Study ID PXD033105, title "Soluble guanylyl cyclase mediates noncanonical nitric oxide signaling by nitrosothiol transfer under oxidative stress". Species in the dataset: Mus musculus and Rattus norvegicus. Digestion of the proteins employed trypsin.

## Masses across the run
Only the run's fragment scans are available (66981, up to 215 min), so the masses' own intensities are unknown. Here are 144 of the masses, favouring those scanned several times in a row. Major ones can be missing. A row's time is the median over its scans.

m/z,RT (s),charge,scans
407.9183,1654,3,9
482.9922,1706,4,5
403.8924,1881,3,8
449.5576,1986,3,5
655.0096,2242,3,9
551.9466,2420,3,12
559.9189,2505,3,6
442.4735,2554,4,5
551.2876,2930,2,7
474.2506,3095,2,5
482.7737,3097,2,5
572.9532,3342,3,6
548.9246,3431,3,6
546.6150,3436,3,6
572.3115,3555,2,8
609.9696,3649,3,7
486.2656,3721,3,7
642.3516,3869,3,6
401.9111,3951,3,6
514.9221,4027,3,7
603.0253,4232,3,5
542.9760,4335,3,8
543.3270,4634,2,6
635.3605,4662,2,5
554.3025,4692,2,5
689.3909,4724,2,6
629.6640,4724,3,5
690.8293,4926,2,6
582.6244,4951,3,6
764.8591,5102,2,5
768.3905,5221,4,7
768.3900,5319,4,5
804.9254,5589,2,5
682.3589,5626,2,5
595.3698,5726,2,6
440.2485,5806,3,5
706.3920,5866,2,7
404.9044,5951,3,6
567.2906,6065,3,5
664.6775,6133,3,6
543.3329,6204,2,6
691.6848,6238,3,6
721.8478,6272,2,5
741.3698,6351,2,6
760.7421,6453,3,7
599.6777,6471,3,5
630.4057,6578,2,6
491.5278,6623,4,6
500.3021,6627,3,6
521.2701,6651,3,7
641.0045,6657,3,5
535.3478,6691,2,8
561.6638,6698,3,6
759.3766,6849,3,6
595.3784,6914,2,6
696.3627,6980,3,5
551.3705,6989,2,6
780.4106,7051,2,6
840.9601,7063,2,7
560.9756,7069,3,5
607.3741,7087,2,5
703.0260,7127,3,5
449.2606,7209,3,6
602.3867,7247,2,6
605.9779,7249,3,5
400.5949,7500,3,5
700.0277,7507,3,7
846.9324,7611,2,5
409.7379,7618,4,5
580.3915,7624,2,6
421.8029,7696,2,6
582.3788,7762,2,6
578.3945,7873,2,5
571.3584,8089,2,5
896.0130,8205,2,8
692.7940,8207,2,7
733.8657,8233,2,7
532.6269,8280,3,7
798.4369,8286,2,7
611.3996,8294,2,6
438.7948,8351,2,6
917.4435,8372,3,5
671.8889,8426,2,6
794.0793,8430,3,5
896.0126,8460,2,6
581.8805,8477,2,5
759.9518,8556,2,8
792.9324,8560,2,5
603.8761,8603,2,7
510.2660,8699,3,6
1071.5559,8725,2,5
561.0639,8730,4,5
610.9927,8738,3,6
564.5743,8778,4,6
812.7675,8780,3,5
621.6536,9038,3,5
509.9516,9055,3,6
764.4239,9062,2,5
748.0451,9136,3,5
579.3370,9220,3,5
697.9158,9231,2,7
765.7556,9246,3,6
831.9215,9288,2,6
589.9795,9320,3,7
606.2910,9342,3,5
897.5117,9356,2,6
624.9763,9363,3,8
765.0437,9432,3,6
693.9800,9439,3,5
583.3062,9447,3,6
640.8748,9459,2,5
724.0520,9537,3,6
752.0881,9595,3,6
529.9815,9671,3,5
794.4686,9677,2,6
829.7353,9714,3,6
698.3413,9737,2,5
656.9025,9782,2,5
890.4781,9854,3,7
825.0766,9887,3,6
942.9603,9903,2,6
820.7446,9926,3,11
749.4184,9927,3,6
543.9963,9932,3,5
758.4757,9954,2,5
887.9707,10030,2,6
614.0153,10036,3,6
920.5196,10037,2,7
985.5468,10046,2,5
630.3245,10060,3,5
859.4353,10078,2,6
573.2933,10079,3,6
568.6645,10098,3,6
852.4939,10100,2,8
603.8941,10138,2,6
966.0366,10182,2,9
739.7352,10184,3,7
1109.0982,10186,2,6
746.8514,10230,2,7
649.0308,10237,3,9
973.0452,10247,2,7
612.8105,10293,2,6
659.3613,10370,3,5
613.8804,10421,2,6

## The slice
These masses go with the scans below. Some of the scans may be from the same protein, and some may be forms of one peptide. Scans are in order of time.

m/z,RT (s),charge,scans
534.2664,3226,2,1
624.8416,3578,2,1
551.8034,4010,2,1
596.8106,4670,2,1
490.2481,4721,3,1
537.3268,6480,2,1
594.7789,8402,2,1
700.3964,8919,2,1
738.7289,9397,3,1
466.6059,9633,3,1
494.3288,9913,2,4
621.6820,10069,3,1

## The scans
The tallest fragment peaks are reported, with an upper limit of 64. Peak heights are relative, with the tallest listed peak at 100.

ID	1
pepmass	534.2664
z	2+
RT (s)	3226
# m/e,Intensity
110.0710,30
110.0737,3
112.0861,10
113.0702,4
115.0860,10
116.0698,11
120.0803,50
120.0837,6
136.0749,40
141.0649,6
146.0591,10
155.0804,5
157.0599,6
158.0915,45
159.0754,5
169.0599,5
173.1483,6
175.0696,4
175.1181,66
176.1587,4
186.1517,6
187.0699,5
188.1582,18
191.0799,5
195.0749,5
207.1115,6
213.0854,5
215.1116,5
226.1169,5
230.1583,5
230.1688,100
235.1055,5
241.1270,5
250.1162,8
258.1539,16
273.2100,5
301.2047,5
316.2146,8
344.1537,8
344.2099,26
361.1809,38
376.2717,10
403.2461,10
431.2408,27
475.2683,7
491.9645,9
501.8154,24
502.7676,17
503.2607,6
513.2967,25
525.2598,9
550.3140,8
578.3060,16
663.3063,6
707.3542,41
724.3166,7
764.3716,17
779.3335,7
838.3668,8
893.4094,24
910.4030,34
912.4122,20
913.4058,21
Labelled peaks:
- 112.0861: imm R-NH3
- 120.0803: imm F
- 158.0915: y1-NH3
- 159.0754: int. EG-CO
- 169.0599: int. EG-H2O
- 175.1181: y1
- 187.0699: int. EG
- 207.1115: int. SF-CO
- 230.1688: cleaved tag
- 235.1055: int. SF
- 316.2146: a1
- 344.1537: y3-NH3
- 344.2099: b1
- 361.1809: y3
- 403.2461: a2
- 431.2408: b2
- 525.2598: prec-H2O²⁺
- 550.3140: a3
- 578.3060: b3
- 707.3542: b4
- 724.3166: y6
- 764.3716: b5
- 893.4094: b6
Assignment: [TMT6plex]-NSFEGER
Est. probability: 0.98
Not ruled out: nothing close
Source protein: Leucine zipper putative tumor suppressor 2 (Lzts2, Q3LUD4, Rattus norvegicus)

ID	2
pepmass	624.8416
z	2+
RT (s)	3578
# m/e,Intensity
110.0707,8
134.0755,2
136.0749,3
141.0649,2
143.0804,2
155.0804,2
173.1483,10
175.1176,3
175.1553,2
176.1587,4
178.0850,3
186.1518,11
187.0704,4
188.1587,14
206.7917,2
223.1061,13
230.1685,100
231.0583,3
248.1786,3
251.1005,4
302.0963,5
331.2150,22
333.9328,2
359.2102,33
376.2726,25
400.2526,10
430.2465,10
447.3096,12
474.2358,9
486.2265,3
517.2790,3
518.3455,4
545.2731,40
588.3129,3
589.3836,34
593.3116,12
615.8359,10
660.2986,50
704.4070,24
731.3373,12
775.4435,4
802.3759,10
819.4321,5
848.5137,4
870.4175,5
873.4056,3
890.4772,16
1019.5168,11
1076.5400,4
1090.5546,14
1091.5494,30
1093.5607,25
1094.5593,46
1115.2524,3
Labelled peaks:
- 143.0804: int. AA
- 187.0704: int. AD
- 230.1685: cleaved tag
- 231.0583: int. DD
- 302.0963: int. ADD
- 331.2150: a1
- 359.2102: b1
- 376.2726: y1
- 430.2465: b2
- 447.3096: y2
- 517.2790: a3
- 518.3455: y3
- 545.2731: b3
- 589.3836: y4
- 615.8359: prec-H2O²⁺
- 660.2986: b4
- 704.4070: y5
- 731.3373: b5
- 802.3759: b6
- 819.4321: y6
- 873.4056: b7
- 890.4772: y7
Assignment: [TMT6plex]-EADDAAAK[TMT6plex]
Est. probability: 0.99
Not ruled out: nothing close
Source protein: Structural maintenance of chromosomes protein 2 (Smc2, Q8CG48, Mus musculus)

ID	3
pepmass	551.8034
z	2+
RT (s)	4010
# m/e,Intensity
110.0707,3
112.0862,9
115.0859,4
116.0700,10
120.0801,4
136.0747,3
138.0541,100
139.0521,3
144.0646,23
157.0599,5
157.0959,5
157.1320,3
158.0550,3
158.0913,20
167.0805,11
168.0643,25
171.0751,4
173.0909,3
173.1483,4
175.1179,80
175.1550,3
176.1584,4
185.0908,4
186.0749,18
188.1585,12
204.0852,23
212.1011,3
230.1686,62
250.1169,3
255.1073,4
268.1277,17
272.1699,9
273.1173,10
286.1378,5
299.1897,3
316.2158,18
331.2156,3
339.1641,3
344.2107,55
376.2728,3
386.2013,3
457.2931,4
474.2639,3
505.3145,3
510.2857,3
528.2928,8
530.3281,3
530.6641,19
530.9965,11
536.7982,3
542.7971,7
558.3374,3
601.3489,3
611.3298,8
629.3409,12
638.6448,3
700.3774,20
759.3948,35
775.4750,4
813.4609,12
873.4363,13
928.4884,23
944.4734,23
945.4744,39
Labelled peaks:
- 112.0862: imm R-NH3
- 158.0913: y1-NH3
- 175.1179: y1
- 230.1686: cleaved tag
- 268.1277: int. PST-H2O
- 273.1173: y2-NH3
- 286.1378: int. PST
- 316.2158: a1
- 344.2107: b1
- 386.2013: y3-NH3
- 474.2639: y4
- 510.2857: b3-H2O
- 528.2928: b3
- 542.7971: prec-H2O²⁺
- 601.3489: a4
- 611.3298: b4-H2O
- 629.3409: b4
- 700.3774: b5
- 759.3948: y7
- 813.4609: b6
- 928.4884: b7
Assignment: [TMT6plex]-NPSTALDR
Est. probability: 0.99
Not ruled out: nothing close
Source protein: Regenerating islet-derived protein 3-beta (Reg3b, P25031, Rattus norvegicus)

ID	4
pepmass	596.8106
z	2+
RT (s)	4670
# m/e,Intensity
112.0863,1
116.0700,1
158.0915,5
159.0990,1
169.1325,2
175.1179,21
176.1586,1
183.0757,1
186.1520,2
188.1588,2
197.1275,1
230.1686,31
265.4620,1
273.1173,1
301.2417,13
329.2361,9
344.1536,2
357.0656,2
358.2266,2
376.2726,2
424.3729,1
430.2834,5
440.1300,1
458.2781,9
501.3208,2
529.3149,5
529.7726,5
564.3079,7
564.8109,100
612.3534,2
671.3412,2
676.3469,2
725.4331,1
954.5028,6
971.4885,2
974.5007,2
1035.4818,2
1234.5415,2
Labelled peaks:
- 112.0863: imm R-NH3
- 158.0915: y1-NH3
- 175.1179: y1
- 230.1686: cleaved tag
- 273.1173: y2-NH3
- 301.2417: a1
- 329.2361: b1
- 430.2834: a2
- 458.2781: b2
- 501.3208: a3
- 529.3149: b3
- 564.8109: prec-CH4SO²⁺
- 612.3534: b4-CH4SO
- 671.3412: y6-CH4SO
- 676.3469: b4
- 725.4331: b5-CH4SO
- 954.5028: b7-CH4SO
Assignment: [TMT6plex]-VEAM[Oxidation]LNDR
Est. probability: 0.99
Not ruled out: nothing close
Source protein: Amyloid-beta precursor protein (App, P08592, Rattus norvegicus) (or a close relative)

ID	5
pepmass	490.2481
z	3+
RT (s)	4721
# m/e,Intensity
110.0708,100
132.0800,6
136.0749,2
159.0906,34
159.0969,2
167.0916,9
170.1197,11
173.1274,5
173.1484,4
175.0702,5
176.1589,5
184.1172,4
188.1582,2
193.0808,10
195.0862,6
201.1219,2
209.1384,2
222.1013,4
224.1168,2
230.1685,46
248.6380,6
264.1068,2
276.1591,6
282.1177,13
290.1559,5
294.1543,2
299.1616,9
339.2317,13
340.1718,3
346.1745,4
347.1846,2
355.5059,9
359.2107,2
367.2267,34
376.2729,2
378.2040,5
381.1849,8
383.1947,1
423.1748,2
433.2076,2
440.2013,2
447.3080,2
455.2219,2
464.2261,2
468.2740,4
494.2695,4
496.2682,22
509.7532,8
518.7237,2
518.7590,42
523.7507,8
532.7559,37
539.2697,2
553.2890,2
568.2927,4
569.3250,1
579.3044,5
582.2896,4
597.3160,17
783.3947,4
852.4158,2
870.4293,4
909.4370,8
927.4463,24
Labelled peaks:
- 110.0708: imm H
- 159.0906: imm W
- 167.0916: int. GH-CO
- 173.1274: int. IS-CO
- 175.0702: y2-H2O
- 184.1172: b1²⁺
- 193.0808: y2
- 195.0862: int. GH
- 201.1219: int. IS
- 230.1685: cleaved tag
- 248.6380: b2²⁺
- 264.1068: int. SGH-H2O
- 282.1177: int. SGH
- 290.1559: b3-H2O²⁺
- 294.1543: int. GHV
- 299.1616: b3²⁺
- 339.2317: a1
- 367.2267: b1
- 381.1849: int. SGHV
- 383.1947: b4-H2O²⁺
- 455.2219: b6-H2O²⁺
- 464.2261: b6²⁺
- 468.2740: a2
- 496.2682: b2
- 523.7507: b7-H2O²⁺
- 532.7559: b7²⁺
- 569.3250: a3
- 579.3044: b3-H2O
- 582.2896: b8²⁺
- 597.3160: b3
- 783.3947: b4
- 852.4158: b5-H2O
- 870.4293: b5
- 909.4370: b6-H2O
- 927.4463: b6
Assignment: [TMT6plex]-HETWSGHVISS
Est. probability: 0.99
Not ruled out: nothing close
Source protein: Calcium-regulated heat stable protein 1 (Carhsp1, Q9WU49, Rattus norvegicus)

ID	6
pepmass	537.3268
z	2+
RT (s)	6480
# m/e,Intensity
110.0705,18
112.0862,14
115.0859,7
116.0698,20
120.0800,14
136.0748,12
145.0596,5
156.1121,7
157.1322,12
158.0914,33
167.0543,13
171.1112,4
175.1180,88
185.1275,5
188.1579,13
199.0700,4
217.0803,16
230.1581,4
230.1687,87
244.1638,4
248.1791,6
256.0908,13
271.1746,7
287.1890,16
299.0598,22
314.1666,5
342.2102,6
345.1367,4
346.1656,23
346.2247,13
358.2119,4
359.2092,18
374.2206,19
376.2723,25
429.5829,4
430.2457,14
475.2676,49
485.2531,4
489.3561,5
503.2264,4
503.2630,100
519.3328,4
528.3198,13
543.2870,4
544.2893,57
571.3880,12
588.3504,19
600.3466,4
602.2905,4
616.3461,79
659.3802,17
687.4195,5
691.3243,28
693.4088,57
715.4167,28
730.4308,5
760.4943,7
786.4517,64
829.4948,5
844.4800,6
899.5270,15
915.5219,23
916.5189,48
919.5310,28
Labelled peaks:
- 112.0862: imm R-NH3
- 157.1322: int. AL-CO
- 158.0914: y1-NH3
- 171.1112: int. VA
- 175.1180: y1
- 185.1275: int. AL
- 199.0700: int. SE-H2O
- 217.0803: int. SE
- 230.1687: cleaved tag
- 271.1746: y2-NH3
- 287.1890: b1
- 342.2102: y3-NH3
- 346.2247: a2
- 374.2206: b2
- 475.2676: a3
- 485.2531: b3-H2O
- 503.2630: b3
- 528.3198: prec-H2O²⁺
- 571.3880: y5
- 588.3504: a4
- 616.3461: b4
- 687.4195: a5
- 715.4167: b5
- 786.4517: b6
- 899.5270: b7
Assignment: [TMT6plex]-GSELVALR
Est. probability: 0.99
Not ruled out: nothing close
Source protein: Leucine zipper putative tumor suppressor 2 (Lzts2, Q3LUD4, Rattus norvegicus)

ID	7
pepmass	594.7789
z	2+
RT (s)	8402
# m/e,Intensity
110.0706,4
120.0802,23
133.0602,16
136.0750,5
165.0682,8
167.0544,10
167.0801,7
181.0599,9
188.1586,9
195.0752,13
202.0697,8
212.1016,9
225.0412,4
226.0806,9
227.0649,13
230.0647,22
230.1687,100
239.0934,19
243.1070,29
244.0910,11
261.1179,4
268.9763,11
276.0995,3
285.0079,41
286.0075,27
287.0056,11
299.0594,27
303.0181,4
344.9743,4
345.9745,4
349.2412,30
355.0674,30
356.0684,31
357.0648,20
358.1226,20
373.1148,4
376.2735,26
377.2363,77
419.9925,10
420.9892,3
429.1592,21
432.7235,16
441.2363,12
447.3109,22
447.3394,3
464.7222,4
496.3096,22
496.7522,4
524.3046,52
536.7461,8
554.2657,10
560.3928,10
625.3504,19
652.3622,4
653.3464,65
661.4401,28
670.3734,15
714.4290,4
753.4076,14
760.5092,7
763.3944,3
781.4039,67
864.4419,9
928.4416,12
Labelled peaks:
- 120.0802: imm F
- 133.0602: y1
- 230.1687: cleaved tag
- 243.1070: y2-H2O
- 244.0910: y2-NH3
- 261.1179: y2
- 349.2412: a1
- 377.2363: b1
- 496.3096: a2
- 524.3046: b2
- 625.3504: a3
- 653.3464: b3
- 753.4076: a4
- 763.3944: b4-H2O
- 781.4039: b4
- 864.4419: b5-CH4SO
- 928.4416: b5
Assignment: [TMT6plex]-FFEQM[Oxidation]QN
Est. probability: 0.99
Not ruled out: nothing close
Source protein: Amyloid-beta precursor protein (App, P08592, Rattus norvegicus)

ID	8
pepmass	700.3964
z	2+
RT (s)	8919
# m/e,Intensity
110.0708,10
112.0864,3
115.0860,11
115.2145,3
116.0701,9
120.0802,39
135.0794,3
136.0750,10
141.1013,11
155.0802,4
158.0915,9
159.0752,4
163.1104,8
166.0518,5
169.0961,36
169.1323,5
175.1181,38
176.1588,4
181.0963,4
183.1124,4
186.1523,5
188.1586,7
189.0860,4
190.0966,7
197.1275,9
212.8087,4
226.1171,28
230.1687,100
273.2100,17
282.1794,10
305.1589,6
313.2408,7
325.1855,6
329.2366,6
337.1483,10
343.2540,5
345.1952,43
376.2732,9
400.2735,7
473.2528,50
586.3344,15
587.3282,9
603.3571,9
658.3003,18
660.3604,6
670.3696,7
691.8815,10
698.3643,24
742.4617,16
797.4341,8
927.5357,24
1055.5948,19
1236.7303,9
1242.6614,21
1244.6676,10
Labelled peaks:
- 112.0864: imm R-NH3
- 120.0802: imm F
- 158.0915: y1-NH3
- 175.1181: y1
- 230.1687: cleaved tag
- 282.1794: int. PAI
- 305.1589: y2-NH3
- 325.1855: int. PQV
- 345.1952: b1
- 473.2528: b2
- 586.3344: y5-NH3
- 603.3571: y5
- 670.3696: a4
- 691.8815: prec-NH3²⁺
- 698.3643: b4
- 797.4341: b5
- 927.5357: y8
- 1055.5948: y9
Assignment: [TMT6plex]-DQPQVPAIFR
Est. probability: 0.99
Not ruled out: nothing close
Source protein: Arylamine N-acetyltransferase 2 (Nat2, P50298, Rattus norvegicus) (or a close relative)

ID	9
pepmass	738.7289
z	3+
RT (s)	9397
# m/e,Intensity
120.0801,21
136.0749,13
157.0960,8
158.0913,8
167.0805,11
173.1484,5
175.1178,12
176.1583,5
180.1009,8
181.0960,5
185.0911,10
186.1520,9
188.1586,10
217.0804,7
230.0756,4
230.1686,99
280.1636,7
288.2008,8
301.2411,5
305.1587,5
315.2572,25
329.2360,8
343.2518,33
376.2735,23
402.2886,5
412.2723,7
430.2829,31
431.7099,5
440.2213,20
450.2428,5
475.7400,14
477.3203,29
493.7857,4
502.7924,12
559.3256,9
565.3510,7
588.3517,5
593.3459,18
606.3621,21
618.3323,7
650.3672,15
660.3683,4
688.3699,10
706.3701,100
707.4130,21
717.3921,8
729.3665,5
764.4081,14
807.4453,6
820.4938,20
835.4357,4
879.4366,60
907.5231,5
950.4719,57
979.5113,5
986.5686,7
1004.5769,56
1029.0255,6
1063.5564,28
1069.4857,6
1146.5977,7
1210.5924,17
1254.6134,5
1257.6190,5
Labelled peaks:
- 136.0749: imm Y
- 157.0960: int. PS-CO
- 167.0805: int. PS-H2O
- 185.0911: int. PS
- 230.0756: int. ND
- 230.1686: cleaved tag
- 315.2572: a1
- 343.2518: b1
- 376.2735: y1
- 402.2886: a2
- 412.2723: b2-H2O
- 430.2829: b2
- 477.3203: y2
- 493.7857: y7-H2O²⁺
- 502.7924: y7²⁺
- 565.3510: a3
- 588.3517: y3-H2O
- 593.3459: b3
- 606.3621: y3
- 650.3672: b4
- 707.4130: y4
- 717.3921: prec-CH4SO³⁺
- 764.4081: b5
- 820.4938: y5
- 879.4366: b6
- 907.5231: y6
- 950.4719: b7
- 986.5686: y7-H2O
- 1004.5769: y7
- 1063.5564: b8
- 1146.5977: b9-CH4SO
- 1210.5924: b9
Assignment: [TMT6plex]-ISYGNDALM[Oxidation]PSLTETK[TMT6plex]
Est. probability: 0.99
Not ruled out: nothing close
Source protein: Amyloid-beta precursor protein (App, P08592, Rattus norvegicus)

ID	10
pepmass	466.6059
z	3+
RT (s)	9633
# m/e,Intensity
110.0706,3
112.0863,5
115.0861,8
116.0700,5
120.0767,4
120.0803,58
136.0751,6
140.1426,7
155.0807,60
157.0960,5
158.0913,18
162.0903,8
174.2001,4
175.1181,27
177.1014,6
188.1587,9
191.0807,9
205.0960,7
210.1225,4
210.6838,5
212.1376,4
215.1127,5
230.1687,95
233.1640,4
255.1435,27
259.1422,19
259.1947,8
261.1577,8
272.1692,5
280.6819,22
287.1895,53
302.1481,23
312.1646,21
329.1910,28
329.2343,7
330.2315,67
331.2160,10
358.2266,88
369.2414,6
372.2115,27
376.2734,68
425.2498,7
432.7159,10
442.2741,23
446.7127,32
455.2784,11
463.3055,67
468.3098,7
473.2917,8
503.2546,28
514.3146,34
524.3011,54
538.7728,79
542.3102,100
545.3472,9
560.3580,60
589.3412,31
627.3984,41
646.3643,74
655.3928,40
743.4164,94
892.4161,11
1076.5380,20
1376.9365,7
Labelled peaks:
- 112.0863: imm R-NH3
- 120.0803: imm F
- 155.0807: int. PG
- 158.0913: y1-NH3
- 175.1181: y1
- 177.1014: int. GF-CO
- 205.0960: int. GF
- 230.1687: cleaved tag
- 233.1640: int. FL-CO
- 255.1435: y2-NH3
- 259.1947: a1
- 261.1577: int. FL
- 272.1692: y2
- 287.1895: b1
- 302.1481: int. PGF
- 312.1646: y3-NH3
- 329.1910: y3
- 330.2315: a2
- 358.2266: b2
- 372.2115: y7²⁺
- 425.2498: y4-NH3
- 442.2741: y4
- 455.2784: b3
- 514.3146: a4
- 524.3011: b4-H2O
- 542.3102: b4
- 589.3412: y5
- 627.3984: a5
- 646.3643: y6
- 655.3928: b5
- 743.4164: y7
Assignment: [TMT6plex]-GAPSLPGFLGPR
Est. probability: 0.99
Not ruled out: nothing close
Source protein: Leucine zipper putative tumor suppressor 2 (Lzts2, Q3LUD4, Rattus norvegicus)

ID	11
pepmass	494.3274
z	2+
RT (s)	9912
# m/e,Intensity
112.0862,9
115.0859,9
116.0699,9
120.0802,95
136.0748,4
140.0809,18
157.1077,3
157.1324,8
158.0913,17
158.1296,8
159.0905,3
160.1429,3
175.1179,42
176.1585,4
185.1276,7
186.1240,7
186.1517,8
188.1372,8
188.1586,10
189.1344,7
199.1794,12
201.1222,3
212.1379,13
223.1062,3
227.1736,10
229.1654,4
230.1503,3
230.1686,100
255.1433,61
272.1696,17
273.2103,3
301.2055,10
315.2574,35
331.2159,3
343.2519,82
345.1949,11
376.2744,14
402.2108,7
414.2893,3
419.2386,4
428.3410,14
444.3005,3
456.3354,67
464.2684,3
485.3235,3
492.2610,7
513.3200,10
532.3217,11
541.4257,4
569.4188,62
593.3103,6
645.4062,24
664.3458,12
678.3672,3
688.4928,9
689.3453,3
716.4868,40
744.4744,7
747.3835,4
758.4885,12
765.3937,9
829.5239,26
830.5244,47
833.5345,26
Labelled peaks:
- 230.1686: cleaved tag
- 315.2574: a1
- 343.2519: b1
- 428.3410: a2
- 456.3354: b2
- 485.3235: prec-H2O²⁺
- 532.3217: y5
- 645.4062: y6
Assignment: [TMT6plex]-LLGVLML
Est. probability: 0.15
Not ruled out: [TMT6plex]-LLGVIMI (prob. 0.15)
Source protein: Protein patched homolog 1 (Ptch1, Q61115, Mus musculus) (or a close relative), if the peptide is right

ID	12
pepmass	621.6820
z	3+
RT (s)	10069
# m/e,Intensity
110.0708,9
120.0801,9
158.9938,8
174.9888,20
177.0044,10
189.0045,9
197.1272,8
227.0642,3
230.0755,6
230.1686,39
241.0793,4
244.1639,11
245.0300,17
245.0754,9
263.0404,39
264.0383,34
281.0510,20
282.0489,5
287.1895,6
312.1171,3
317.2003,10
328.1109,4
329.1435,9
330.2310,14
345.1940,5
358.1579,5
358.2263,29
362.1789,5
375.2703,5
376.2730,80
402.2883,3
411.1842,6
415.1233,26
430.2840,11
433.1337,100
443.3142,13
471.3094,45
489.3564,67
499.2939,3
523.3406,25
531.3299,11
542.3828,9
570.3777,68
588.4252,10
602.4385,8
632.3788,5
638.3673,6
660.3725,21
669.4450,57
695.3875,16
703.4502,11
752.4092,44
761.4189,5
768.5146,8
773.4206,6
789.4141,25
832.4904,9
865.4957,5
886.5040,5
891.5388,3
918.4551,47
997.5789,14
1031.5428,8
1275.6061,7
Labelled peaks:
- 230.1686: cleaved tag
- 317.2003: b1
- 358.1579: int. IED
- 376.2730: y1
- 402.2883: a2
- 430.2840: b2
- 489.3564: y2
- 531.3299: b3
- 588.4252: y3
- 632.3788: a4
- 660.3725: b4
- 703.4502: y4
- 761.4189: a5
- 789.4141: b5
- 832.4904: y5
- 918.4551: b6
- 1031.5428: b7
- 1275.6061: b9
Assignment: [TMT6plex]-SLTEEEIEDVLK[TMT6plex]
Est. probability: 0.99
Not ruled out: nothing close
Source protein: Arylamine N-acetyltransferase 2 (Nat2, P50298, Rattus norvegicus) (or a close relative)

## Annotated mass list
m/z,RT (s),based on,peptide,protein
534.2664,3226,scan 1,[TMT6plex]-NSFEGER,Lzts2
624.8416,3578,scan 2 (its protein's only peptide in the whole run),[TMT6plex]-EADDAAAK[TMT6plex],Smc2 (rests on one peptide)
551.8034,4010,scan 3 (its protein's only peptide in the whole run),[TMT6plex]-NPSTALDR,Reg3b (rests on one peptide)
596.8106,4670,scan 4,[TMT6plex]-VEAM[Oxidation]LNDR,App (or a close relative)
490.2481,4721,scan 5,[TMT6plex]-HETWSGHVISS,Carhsp1
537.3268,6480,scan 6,[TMT6plex]-GSELVALR,Lzts2
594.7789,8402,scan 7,[TMT6plex]-FFEQM[Oxidation]QN,App
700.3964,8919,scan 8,[TMT6plex]-DQPQVPAIFR,Nat2 (or a close relative)
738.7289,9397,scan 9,[TMT6plex]-ISYGNDALM[Oxidation]PSLTETK[TMT6plex],App
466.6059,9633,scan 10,[TMT6plex]-GAPSLPGFLGPR,Lzts2
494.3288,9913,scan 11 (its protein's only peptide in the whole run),[TMT6plex]-LLGVLML (only a guess),"Ptch1 (or a close relative), if the peptide is right (rests on one peptide)"
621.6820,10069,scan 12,[TMT6plex]-SLTEEEIEDVLK[TMT6plex],Nat2 (or a close relative)

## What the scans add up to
- Scans 1, 6 and 10: 3 peptides of Leucine zipper putative tumor suppressor 2 (Lzts2, Q3LUD4, Rattus norvegicus). These scans cover residues 157-168, 469-476 and 595-601 of its 670 residues.
- Scans 4, 7 and 9: 3 peptides of Amyloid-beta precursor protein (App, P08592, Rattus norvegicus). These scans cover residues 461-468, 586-601 and 764-770 of its 770 residues. 1 of the peptides could also come from a close relative.
- Scans 8 and 12: 2 peptides of Arylamine N-acetyltransferase 2 (Nat2, P50298, Rattus norvegicus). These scans cover residues 142-151 and 257-268 of its 290 residues. Each could also come from a close relative.